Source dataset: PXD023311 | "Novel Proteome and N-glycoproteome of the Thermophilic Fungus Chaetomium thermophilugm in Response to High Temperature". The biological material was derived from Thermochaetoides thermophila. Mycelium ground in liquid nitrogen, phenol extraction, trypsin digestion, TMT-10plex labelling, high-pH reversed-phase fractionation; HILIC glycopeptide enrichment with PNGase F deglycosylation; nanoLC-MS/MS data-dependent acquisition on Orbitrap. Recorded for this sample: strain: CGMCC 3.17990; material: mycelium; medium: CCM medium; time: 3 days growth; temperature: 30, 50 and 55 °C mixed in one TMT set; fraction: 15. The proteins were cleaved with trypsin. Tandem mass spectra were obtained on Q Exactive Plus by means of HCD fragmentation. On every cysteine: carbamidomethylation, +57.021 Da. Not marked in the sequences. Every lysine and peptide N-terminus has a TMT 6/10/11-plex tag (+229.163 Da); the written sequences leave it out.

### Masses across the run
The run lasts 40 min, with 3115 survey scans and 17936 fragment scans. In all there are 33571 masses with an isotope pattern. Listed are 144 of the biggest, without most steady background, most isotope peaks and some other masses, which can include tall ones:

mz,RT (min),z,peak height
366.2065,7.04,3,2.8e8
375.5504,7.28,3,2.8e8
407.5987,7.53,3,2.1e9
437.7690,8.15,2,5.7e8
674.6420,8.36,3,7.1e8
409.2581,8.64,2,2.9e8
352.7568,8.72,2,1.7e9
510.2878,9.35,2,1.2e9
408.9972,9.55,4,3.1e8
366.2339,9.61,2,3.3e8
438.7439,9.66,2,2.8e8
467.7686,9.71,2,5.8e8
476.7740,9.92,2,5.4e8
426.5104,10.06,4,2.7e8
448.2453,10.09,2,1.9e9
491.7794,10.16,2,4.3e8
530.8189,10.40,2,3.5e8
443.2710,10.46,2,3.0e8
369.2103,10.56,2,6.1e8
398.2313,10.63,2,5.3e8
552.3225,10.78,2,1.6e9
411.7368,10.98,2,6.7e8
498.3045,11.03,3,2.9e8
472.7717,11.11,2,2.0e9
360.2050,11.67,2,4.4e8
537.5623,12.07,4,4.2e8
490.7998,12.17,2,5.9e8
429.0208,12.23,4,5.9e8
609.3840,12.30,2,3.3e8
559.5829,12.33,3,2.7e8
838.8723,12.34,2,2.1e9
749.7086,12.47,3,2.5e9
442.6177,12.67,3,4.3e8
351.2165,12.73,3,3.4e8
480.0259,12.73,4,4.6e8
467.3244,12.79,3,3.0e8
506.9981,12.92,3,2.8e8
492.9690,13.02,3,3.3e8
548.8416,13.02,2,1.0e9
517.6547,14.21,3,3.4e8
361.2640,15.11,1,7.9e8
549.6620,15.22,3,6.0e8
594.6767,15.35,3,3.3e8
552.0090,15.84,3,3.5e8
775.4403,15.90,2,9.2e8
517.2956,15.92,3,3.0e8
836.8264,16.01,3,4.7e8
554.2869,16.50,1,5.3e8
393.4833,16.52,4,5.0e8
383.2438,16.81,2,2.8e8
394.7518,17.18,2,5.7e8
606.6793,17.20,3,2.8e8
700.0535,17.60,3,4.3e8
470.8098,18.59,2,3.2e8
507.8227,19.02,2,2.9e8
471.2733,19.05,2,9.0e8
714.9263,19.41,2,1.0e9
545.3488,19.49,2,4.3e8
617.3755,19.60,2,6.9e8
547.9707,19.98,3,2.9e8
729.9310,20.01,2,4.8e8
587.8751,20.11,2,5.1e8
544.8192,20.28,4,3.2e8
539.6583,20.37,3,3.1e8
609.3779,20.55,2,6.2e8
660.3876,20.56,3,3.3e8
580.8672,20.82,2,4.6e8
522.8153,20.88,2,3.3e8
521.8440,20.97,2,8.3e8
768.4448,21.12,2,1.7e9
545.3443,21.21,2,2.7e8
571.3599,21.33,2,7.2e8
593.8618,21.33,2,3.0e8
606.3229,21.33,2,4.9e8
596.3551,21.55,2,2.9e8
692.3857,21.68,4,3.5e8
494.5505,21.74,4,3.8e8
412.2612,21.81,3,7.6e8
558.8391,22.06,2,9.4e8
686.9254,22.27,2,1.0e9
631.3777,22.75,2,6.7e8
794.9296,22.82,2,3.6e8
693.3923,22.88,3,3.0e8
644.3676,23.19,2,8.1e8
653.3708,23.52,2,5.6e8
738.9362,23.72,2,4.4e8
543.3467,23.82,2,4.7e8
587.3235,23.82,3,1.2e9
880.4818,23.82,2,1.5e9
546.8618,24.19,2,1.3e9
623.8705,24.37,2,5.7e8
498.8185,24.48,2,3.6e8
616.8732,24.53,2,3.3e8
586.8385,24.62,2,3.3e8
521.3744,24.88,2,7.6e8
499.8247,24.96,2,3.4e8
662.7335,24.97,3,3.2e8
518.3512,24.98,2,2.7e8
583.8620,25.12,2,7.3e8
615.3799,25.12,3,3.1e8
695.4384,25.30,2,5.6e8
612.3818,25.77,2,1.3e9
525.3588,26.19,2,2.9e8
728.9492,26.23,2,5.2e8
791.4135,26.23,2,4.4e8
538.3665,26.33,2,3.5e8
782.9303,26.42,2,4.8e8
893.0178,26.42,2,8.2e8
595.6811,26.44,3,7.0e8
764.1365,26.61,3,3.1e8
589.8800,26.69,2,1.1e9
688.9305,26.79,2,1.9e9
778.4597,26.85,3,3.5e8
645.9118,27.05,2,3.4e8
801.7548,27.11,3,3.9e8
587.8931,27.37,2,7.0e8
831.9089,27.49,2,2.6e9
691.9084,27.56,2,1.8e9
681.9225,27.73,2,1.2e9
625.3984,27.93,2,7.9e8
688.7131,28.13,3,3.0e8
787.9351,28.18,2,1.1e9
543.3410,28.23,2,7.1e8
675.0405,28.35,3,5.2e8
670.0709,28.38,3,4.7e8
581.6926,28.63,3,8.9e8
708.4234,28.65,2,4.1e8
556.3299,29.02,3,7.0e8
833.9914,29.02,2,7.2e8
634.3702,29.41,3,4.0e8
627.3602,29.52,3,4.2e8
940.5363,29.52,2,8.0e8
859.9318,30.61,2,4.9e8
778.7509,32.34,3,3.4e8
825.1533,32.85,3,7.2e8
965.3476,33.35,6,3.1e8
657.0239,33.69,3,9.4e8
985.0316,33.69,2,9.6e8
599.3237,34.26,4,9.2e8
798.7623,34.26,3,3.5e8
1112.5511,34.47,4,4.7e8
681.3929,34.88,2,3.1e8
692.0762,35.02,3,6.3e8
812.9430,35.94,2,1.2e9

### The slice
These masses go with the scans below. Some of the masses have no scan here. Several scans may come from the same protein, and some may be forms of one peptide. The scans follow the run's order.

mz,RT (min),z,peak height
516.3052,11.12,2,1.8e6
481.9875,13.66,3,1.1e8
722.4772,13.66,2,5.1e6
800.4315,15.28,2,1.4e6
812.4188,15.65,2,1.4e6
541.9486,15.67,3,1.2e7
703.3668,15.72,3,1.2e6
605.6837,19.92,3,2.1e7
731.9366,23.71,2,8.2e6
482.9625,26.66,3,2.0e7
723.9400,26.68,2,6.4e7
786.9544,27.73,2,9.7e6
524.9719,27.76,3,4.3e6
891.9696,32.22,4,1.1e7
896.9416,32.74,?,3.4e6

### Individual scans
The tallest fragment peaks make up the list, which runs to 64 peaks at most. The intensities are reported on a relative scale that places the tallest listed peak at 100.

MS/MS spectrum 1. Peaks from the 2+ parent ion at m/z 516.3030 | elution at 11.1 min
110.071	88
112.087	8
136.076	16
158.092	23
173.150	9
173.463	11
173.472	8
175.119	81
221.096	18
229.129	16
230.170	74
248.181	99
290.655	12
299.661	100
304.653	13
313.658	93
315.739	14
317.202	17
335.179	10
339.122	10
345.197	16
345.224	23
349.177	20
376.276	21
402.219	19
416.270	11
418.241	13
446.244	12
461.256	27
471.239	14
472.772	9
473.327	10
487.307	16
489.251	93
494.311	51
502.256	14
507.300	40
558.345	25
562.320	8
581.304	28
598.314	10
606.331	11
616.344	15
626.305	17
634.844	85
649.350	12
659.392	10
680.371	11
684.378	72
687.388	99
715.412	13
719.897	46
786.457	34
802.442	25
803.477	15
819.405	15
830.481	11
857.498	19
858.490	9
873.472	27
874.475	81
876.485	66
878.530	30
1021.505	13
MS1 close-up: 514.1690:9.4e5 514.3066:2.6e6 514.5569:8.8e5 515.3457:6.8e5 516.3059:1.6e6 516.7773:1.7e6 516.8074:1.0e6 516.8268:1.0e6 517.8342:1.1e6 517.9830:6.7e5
Best candidate: SVAAEVAR, probability 99%
Source protein: Uncharacterized protein (CTHT_0066800, G0SGL9, Chaetomium thermophilum)
Annotated peaks:
ion	m/z
y1 +R	175.119
y3 +VA	345.224
y6 +AAE	616.344
y7 +V	715.412
b1 +S	317.202
b2 +V	416.270
b3 +A	487.307
b4 +A	558.345
b5 +E	687.388
b6 +V	786.457
b7 +A	857.498
y1-NH3	158.092
y2-NH3	229.129
a5	659.392
p-H2O 2+	507.300
immonium R-NH3	112.087
tag ion	230.170

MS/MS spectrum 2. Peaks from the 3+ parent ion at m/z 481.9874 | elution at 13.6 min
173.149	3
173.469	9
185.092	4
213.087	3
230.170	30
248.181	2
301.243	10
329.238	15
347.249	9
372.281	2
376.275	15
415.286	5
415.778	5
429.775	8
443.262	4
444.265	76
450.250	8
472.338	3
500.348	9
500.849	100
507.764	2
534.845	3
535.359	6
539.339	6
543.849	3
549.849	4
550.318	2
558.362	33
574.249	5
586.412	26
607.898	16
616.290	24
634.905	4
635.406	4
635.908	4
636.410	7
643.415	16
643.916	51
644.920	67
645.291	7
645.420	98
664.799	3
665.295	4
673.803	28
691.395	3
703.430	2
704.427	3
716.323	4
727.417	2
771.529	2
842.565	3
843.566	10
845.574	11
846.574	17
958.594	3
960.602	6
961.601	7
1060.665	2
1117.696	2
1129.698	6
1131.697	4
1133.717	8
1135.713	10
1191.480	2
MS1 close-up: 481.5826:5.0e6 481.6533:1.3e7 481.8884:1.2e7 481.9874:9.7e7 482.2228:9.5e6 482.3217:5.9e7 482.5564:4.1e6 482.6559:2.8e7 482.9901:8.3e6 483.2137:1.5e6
Best candidate: VN(deam)GKPLK, probability 98%
Source protein: 40S ribosomal protein S16-like protein (CTHT_0054540, G0SBR7, Chaetomium thermophilum)
Annotated peaks:
ion	m/z
y1 +K	376.275
y3 +PL	586.412
y4 2+ +K	472.338
y5 2+ +G	500.849
y6 2+ +N(deam)	558.362
b1 +V	329.238
b2 +N(deam)	444.265
b4 2+ +GK	429.775
b6 2+ +PL	534.845
y6-NH3 2+	549.849
a1	301.243
tag ion	230.170

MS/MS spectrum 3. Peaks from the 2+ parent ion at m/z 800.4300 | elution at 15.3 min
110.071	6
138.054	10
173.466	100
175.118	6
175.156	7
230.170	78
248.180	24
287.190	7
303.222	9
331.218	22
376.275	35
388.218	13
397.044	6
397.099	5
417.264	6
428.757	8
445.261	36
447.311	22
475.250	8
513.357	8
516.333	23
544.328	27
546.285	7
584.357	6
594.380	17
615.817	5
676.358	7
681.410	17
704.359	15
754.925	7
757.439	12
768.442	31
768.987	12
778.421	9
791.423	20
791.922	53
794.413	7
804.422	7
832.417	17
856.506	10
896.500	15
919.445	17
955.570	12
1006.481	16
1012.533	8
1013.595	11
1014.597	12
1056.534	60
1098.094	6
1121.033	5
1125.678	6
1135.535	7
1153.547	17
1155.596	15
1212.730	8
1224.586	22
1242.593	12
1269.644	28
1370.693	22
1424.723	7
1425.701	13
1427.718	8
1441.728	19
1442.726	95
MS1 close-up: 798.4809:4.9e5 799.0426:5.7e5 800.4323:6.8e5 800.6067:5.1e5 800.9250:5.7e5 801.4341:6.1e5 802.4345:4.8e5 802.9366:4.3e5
Best candidate: TNVCQSSFAK, probability 99%
Source protein: Uncharacterized protein (CTHT_0066800, G0SGL9, Chaetomium thermophilum)
Annotated peaks:
ion	m/z
y1 +K	376.275
y2 +A	447.311
y3 +F	594.380
y4 +S	681.410
y5 +S	768.442
y6 +Q	896.500
y7 +C	1056.534
y8 +V	1155.596
y9 +N	1269.644
b1 +T	331.218
b2 +N	445.261
b3 +V	544.328
b4 +C	704.359
b5 +Q	832.417
b6 +S	919.445
b7 +S	1006.481
b8 +F	1153.547
b9 +A	1224.586
b8-H2O	1135.535
a1	303.222
a2	417.264
a3	516.333
a5	804.422
p-H2O 2+	791.423
p-NH3 2+	791.922
tag ion	230.170

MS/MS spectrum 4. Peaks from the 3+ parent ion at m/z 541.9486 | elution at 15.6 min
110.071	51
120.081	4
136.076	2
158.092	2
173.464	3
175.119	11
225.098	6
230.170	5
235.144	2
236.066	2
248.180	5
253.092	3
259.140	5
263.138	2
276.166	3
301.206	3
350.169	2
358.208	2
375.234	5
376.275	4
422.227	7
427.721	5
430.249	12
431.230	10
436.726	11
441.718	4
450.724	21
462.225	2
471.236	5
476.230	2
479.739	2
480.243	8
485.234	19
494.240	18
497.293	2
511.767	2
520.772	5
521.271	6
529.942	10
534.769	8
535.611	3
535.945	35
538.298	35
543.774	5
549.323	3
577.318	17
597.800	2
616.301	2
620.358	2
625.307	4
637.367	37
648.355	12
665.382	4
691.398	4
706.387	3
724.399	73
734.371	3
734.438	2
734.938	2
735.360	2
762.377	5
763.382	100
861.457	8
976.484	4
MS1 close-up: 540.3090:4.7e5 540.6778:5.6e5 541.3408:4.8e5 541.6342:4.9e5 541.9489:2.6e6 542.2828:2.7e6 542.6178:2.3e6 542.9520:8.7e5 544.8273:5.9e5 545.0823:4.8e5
Best candidate: AEFADHSVYVTR, probability 99%
Source protein: Amine oxidase (CTHT_0016800, G0S2D0, Chaetomium thermophilum)
Annotated peaks:
ion	m/z
y1 +R	175.119
y2 +T	276.166
y3 +V	375.234
y4 +Y	538.298
y5 +V	637.367
y6 +S	724.399
y7 +H	861.457
y7 2+	431.230
y8 +D	976.484
y10 2+ +FA	597.800
b1 +A	301.206
b2 +E	430.249
b3 +F	577.318
b4 +A	648.355
b5 +D	763.382
b6 2+ +H	450.724
b7 2+ +S	494.240
b8 2+ +V	543.774
b9 2+ +Y	625.307
y1-NH3	158.092
y2-NH3	259.140
y3-NH3	358.208
y4-NH3	521.271
y6-H2O	706.387
y7-H2O 2+	422.227
y8-H2O 2+	479.739
b6-H2O 2+	441.718
b7-H2O 2+	485.234
b8-H2O 2+	534.769
b9-H2O 2+	616.301
a3	549.323
a4	620.358
p-H2O 3+	535.945
int. HS	225.098
int. VY-CO	235.144
int. DH	253.092
int. VY	263.138
int. SVY	350.169
immonium H	110.071
immonium F	120.081
immonium Y	136.076
tag ion	230.170

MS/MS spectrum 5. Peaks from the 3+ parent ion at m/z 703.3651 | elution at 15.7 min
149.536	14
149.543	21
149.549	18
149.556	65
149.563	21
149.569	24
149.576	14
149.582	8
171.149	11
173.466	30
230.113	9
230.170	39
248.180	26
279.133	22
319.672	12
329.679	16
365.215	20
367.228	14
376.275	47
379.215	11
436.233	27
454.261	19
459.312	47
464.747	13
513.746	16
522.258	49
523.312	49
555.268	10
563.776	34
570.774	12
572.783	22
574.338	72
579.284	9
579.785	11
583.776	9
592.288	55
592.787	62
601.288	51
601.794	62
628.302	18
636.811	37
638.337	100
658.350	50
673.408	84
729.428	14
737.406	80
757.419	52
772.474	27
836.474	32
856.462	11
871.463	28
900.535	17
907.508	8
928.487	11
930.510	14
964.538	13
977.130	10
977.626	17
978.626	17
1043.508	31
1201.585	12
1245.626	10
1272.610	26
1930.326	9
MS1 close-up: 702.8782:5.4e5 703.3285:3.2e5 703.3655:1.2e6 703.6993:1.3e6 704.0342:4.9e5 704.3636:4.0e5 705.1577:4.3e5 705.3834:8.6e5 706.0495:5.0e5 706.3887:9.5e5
Best candidate: HSFGVNGDTGAVVDM(ox)K, probability 99%
Source protein: T-complex protein 1 subunit gamma (CTHT_0002430, G0RZC0, Chaetomium thermophilum)
Annotated peaks:
ion	m/z
y1 +K	376.275
y2 +M(ox)	523.312
y3 +D	638.337
y3 2+	319.672
y4 +V	737.406
y5 +V	836.474
y6 +A	907.508
y7 +G	964.538
b1 +H	367.228
b2 +S	454.261
b4 +FG	658.350
b4 2+	329.679
b5 +V	757.419
b5 2+	379.215
b6 +N	871.463
b6 2+	436.233
b7 +G	928.487
b7 2+	464.747
b8 +D	1043.508
b8 2+	522.258
b9 2+ +T	572.783
b10 +G	1201.585
b10 2+	601.288
b11 +A	1272.610
b11 2+	636.811
y2-CH4SO	459.312
y3-CH4SO	574.338
y4-CH4SO	673.408
y5-CH4SO	772.474
y7-CH4SO	900.535
b8-NH3 2+	513.746
b9-H2O 2+	563.776
b10-H2O 2+	592.288
b11-NH3 2+	628.302
a5	729.428
int. TGA	230.113
tag ion	230.170
b10-H2O 2+ isotope	592.787
b10 2+ isotope	601.794

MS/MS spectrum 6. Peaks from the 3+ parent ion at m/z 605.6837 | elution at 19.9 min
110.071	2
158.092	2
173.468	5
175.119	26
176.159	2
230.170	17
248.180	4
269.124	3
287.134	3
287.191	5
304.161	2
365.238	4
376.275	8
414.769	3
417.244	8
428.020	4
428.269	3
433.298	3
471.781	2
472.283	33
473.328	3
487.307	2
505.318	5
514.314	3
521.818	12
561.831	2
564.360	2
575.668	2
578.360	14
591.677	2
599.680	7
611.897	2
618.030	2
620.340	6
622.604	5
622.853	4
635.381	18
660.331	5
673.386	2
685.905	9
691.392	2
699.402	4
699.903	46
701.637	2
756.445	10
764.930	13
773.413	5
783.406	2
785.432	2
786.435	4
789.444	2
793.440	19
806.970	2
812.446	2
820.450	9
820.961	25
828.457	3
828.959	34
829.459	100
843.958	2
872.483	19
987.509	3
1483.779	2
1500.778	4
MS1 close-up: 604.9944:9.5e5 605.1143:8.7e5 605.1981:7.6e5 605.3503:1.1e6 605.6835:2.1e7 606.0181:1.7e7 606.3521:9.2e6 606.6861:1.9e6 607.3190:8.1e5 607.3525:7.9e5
Best candidate: GPSKDVLNEIER, probability 99%
Source protein: T-complex protein 1 subunit gamma (CTHT_0002430, G0RZC0, Chaetomium thermophilum)
Annotated peaks:
ion	m/z
y1 +R	175.119
y2 +E	304.161
y3 +I	417.244
y5 +NE	660.331
y6 +L	773.413
y7 +V	872.483
y8 +D	987.509
y11 2+ +PSK	764.930
b1 +G	287.191
b4 2+ +PSK	414.769
b5 2+ +D	472.283
b6 2+ +V	521.818
b7 2+ +L	578.360
b8 2+ +N	635.381
b9 2+ +E	699.903
b10 2+ +I	756.445
b11 2+ +E	820.961
y1-NH3	158.092
y2-NH3	287.134
b9-NH3 2+	691.392
b11-NH3 2+	812.446
p-H2O 3+	599.680
tag ion	230.170

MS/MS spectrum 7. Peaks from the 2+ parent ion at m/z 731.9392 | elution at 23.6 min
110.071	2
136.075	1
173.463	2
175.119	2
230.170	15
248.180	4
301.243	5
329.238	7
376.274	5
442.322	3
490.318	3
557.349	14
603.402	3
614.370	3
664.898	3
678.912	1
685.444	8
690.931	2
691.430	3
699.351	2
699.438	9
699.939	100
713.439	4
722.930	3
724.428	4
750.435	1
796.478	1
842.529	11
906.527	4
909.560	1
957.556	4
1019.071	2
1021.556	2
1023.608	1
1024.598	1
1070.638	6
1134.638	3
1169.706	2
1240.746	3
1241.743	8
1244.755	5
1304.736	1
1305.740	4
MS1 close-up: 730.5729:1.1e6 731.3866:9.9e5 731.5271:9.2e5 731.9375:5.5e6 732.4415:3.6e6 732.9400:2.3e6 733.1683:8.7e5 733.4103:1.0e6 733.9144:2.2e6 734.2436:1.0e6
Best candidate: VLDGVM(ox)LNK, probability 99%
Source protein: T-complex protein 1 subunit gamma (CTHT_0002430, G0RZC0, Chaetomium thermophilum)
Annotated peaks:
ion	m/z
y1 +K	376.274
y2 +N	490.318
y3 +L	603.402
y4 +M(ox)	750.435
y6 +GV	906.527
y7 +D	1021.556
y8 +L	1134.638
b1 +V	329.238
b2 +L	442.322
b3 +D	557.349
b4 +G	614.370
b5 +V	713.439
y6-CH4SO	842.529
y7-CH4SO	957.556
y8-CH4SO	1070.638
b6-CH4SO	796.478
b7-CH4SO	909.560
b8-CH4SO	1023.608
a1	301.243
a5	685.444
p-CH4SO 2+	699.939
p-H2O 2+	722.930
tag ion	230.170

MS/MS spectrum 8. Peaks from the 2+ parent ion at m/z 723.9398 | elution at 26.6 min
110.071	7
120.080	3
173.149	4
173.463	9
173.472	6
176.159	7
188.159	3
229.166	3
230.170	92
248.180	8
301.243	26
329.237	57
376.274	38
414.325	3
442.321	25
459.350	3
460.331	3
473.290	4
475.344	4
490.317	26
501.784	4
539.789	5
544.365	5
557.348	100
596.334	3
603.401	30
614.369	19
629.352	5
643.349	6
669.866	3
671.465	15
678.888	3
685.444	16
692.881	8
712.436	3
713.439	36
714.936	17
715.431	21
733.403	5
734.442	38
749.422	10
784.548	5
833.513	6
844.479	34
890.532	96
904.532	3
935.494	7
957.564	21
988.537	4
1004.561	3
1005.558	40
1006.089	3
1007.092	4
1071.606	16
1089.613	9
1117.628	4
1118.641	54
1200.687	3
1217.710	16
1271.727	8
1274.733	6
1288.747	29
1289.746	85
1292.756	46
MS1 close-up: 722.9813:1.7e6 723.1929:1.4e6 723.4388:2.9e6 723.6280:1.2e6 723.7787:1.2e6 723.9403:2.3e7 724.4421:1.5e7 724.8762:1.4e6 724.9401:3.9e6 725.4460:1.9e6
Against scan 7, the neutral mass is about 16.00 Da lighter. Shared peaks include that scan's b1, b2, b3, b4, b5, y1, y2 and y3. Shifted by that mass: that scan's y4 to 734.442, y6 to 890.532, y7 to 1005.558, y8 to 1118.641.
Best candidate: VLDGVMLNK, probability 99%
Source protein: T-complex protein 1 subunit gamma (CTHT_0002430, G0RZC0, Chaetomium thermophilum)
Annotated peaks:
ion	m/z
y1 +K	376.274
y2 +N	490.317
y3 +L	603.401
y4 +M	734.442
y5 +V	833.513
y6 +G	890.532
y7 +D	1005.558
y8 +L	1118.641
b1 +V	329.237
b2 +L	442.321
b3 +D	557.348
b4 +G	614.369
b5 +V	713.439
b6 +M	844.479
b7 +L	957.564
b8 +N	1071.606
y2-NH3	473.290
y7-NH3	988.537
a1	301.243
a2	414.325
a5	685.444
p-H2O 2+	714.936
p-NH3 2+	715.431
tag ion	230.170

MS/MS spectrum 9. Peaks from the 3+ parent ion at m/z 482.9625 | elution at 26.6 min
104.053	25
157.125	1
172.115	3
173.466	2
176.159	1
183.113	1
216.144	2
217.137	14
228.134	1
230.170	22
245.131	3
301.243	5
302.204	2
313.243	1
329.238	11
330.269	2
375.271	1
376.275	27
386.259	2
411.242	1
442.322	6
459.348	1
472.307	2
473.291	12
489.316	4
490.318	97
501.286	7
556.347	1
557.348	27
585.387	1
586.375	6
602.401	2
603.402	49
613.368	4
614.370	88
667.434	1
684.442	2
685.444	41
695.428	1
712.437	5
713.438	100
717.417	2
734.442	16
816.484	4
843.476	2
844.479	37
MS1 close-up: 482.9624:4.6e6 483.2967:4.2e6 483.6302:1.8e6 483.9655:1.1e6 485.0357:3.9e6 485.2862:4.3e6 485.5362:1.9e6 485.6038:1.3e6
The same neutral mass as scan 8, in a different charge state and at about the same time. The peaks in common include scan 8's b3, b4, b5, b6, y1, y2, y3 and y4.
Best candidate: VLDGVMLNK, probability 99%
Source protein: T-complex protein 1 subunit gamma (CTHT_0002430, G0RZC0, Chaetomium thermophilum)
Annotated peaks:
ion	m/z
y1 +K	376.275
y2 +N	490.318
y3 +L	603.402
y3 2+	302.204
y4 +M	734.442
b1 +V	329.238
b2 +L	442.322
b3 +D	557.348
b4 +G	614.370
b5 +V	713.438
b6 +M	844.479
y2-H2O	472.307
y2-NH3	473.291
y3-H2O	585.387
y3-NH3	586.375
y4-NH3	717.417
y5-NH3	816.484
b5-H2O	695.428
a1	301.243
a5	685.444
int. ML-CO	217.137
int. LN	228.134
int. ML	245.131
immonium M	104.053
tag ion	230.170

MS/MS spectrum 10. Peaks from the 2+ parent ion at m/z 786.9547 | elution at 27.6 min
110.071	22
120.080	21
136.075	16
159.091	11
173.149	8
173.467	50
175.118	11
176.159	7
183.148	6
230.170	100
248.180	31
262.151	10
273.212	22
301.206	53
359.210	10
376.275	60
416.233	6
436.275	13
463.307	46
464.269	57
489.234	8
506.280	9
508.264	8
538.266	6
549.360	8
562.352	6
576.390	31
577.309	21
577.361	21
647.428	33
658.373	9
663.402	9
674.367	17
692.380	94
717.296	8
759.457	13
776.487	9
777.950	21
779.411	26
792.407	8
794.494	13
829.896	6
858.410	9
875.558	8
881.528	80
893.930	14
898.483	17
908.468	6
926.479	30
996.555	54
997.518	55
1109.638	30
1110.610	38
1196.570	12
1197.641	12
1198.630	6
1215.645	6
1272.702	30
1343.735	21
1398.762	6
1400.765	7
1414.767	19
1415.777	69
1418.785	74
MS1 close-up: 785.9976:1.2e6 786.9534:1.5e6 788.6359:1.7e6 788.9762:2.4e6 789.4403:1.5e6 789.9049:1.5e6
Best candidate: AYIDSFALSK, probability 99%
Source protein: SH3 domain-containing protein (CTHT_0010590, G0S0M9, Chaetomium thermophilum)
Annotated peaks:
ion	m/z
y1 +K	376.275
y2 +S	463.307
y3 +L	576.390
y4 +A	647.428
y5 +F	794.494
y6 +S	881.528
y7 +D	996.555
y8 +I	1109.638
y9 +Y	1272.702
b1 +A	301.206
b2 +Y	464.269
b4 +ID	692.380
b5 +S	779.411
b6 +F	926.479
b7 +A	997.518
b8 +L	1110.610
b9 +S	1197.641
y5-H2O	776.487
b4-H2O	674.367
b6-H2O	908.468
a1	273.212
a2	436.275
a3	549.360
a6	898.483
p-H2O 2+	777.950
immonium F	120.080
immonium Y	136.075
tag ion	230.170

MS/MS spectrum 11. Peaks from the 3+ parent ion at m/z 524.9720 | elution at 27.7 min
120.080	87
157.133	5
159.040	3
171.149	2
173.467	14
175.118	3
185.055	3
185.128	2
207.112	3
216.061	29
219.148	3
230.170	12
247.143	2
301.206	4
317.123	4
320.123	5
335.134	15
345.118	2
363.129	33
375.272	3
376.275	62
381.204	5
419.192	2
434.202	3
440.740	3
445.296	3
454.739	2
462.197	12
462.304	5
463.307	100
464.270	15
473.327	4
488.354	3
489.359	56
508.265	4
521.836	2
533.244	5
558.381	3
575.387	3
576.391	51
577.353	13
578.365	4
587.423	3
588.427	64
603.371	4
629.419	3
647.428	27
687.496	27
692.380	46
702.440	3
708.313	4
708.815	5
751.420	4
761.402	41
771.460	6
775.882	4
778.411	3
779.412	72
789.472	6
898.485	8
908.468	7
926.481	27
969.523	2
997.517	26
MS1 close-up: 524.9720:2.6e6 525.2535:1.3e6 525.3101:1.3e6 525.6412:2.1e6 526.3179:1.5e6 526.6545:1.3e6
Same neutral mass as scan 10, at another charge and at about the same time. Recurring here: that scan's b4, b5, b6, b7, y1, y2, y3 and y4.
Best candidate: AYIDSFALSK, probability 99%
Source protein: SH3 domain-containing protein (CTHT_0010590, G0S0M9, Chaetomium thermophilum)
Annotated peaks:
ion	m/z
y1 +K	376.275
y2 +S	463.307
y3 +L	576.391
y4 +A	647.428
b1 +A	301.206
b2 +Y	464.270
b3 +I	577.353
b4 +D	692.380
b5 +S	779.412
b6 +F	926.481
b7 +A	997.517
y2-H2O	445.296
y3-H2O	558.381
y4-H2O	629.419
b5-H2O	761.402
b6-H2O	908.468
a5	751.420
a6	898.485
a7	969.523
int. AL-CO	157.133
int. AL	185.128
immonium F	120.080
tag ion	230.170

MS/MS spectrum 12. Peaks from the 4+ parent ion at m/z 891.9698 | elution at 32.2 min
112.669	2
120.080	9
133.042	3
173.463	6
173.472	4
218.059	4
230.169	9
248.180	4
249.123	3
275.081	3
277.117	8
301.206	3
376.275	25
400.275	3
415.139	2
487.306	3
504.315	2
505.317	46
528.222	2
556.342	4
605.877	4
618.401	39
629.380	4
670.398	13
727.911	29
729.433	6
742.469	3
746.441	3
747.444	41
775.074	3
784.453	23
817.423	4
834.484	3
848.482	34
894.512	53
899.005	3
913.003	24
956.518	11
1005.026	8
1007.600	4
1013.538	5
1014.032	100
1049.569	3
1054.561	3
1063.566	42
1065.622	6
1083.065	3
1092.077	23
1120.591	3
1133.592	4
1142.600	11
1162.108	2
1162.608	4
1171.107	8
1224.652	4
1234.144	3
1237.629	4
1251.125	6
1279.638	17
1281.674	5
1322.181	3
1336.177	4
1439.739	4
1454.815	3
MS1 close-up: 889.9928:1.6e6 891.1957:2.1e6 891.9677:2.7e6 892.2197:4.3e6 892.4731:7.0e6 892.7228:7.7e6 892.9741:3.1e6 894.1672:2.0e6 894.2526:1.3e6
Best candidate: AVGATIVNRVEDLQESDVGTGCGLFEIEK, probability 99%
Source protein: T-complex protein 1 subunit gamma (CTHT_0002430, G0RZC0, Chaetomium thermophilum)
Annotated peaks:
ion	m/z
y1 +K	376.275
y2 +E	505.317
y3 +I	618.401
y4 +E	747.444
y5 +F	894.512
y6 +L	1007.600
y8 +CG	1224.652
y9 +G	1281.674
y11 +GT	1439.739
b1 +A	301.206
b2 +V	400.275
b5 +GAT	629.380
b6 +I	742.469
b9 2+ +VNR	556.342
b10 2+ +V	605.877
b11 2+ +E	670.398
b12 +D	1454.815
b12 2+	727.911
b13 2+ +L	784.453
b14 2+ +Q	848.482
b15 2+ +E	913.003
b16 2+ +S	956.518
b17 2+ +D	1014.032
b18 2+ +V	1063.566
b19 2+ +G	1092.077
b20 2+ +T	1142.600
b21 2+ +G	1171.107
b22 2+ +C	1251.125
b23 2+ +G	1279.638
b24 2+ +L	1336.177
y2-H2O	487.306
y4-H2O	729.433
b17-H2O 2+	1005.026
b18-H2O 2+	1054.561
b19-H2O 2+	1083.065
b20-H2O 2+	1133.592
b21-H2O 2+	1162.108
b21-NH3 2+	1162.608
int. GC	218.059
int. FE-CO	249.123
int. GCG	275.081
int. FE	277.117
immonium F	120.080
immonium C(cam)	133.042
tag ion	230.169

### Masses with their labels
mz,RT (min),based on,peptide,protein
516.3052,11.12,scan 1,SVAAEVAR,Uncharacterized protein (G0SGL9)
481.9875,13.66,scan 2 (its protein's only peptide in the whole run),VN(deam)GKPLK,40S ribosomal protein S16-like protein (G0SBR7) (rests on one peptide)
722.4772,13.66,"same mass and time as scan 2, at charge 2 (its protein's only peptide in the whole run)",VN(deam)GKPLK,40S ribosomal protein S16-like protein (G0SBR7) (rests on one peptide)
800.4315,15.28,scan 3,TNVCQSSFAK,Uncharacterized protein (G0SGL9)
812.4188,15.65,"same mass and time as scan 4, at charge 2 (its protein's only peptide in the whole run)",AEFADHSVYVTR,Amine oxidase (G0S2D0) (rests on one peptide)
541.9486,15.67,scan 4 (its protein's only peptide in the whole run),AEFADHSVYVTR,Amine oxidase (G0S2D0) (rests on one peptide)
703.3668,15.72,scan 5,HSFGVNGDTGAVVDM(ox)K,T-complex protein 1 subunit gamma (G0RZC0)
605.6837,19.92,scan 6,GPSKDVLNEIER,T-complex protein 1 subunit gamma (G0RZC0)
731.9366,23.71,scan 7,VLDGVM(ox)LNK,T-complex protein 1 subunit gamma (G0RZC0)
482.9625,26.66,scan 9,VLDGVMLNK,T-complex protein 1 subunit gamma (G0RZC0)
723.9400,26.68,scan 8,VLDGVMLNK,T-complex protein 1 subunit gamma (G0RZC0)
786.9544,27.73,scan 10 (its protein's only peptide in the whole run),AYIDSFALSK,SH3 domain-containing protein (G0S0M9) (rests on one peptide)
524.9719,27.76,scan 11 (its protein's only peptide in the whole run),AYIDSFALSK,SH3 domain-containing protein (G0S0M9) (rests on one peptide)
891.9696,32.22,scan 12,AVGATIVNRVEDLQESDVGTGCGLFEIEK,T-complex protein 1 subunit gamma (G0RZC0)
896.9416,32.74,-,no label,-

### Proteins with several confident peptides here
- Scans 1 and 3: 2 peptides of Uncharacterized protein (CTHT_0066800, G0SGL9, Chaetomium thermophilum). These scans cover residues 352-359 and 675-684 of its 1056 residues.
- Scans 5, 6, 7, 8, 9 and 12: 4 peptides of T-complex protein 1 subunit gamma (CTHT_0002430, G0RZC0, Chaetomium thermophilum). These scans cover residues 236-244, 348-376, 400-411 and 497-512 of its 562 residues.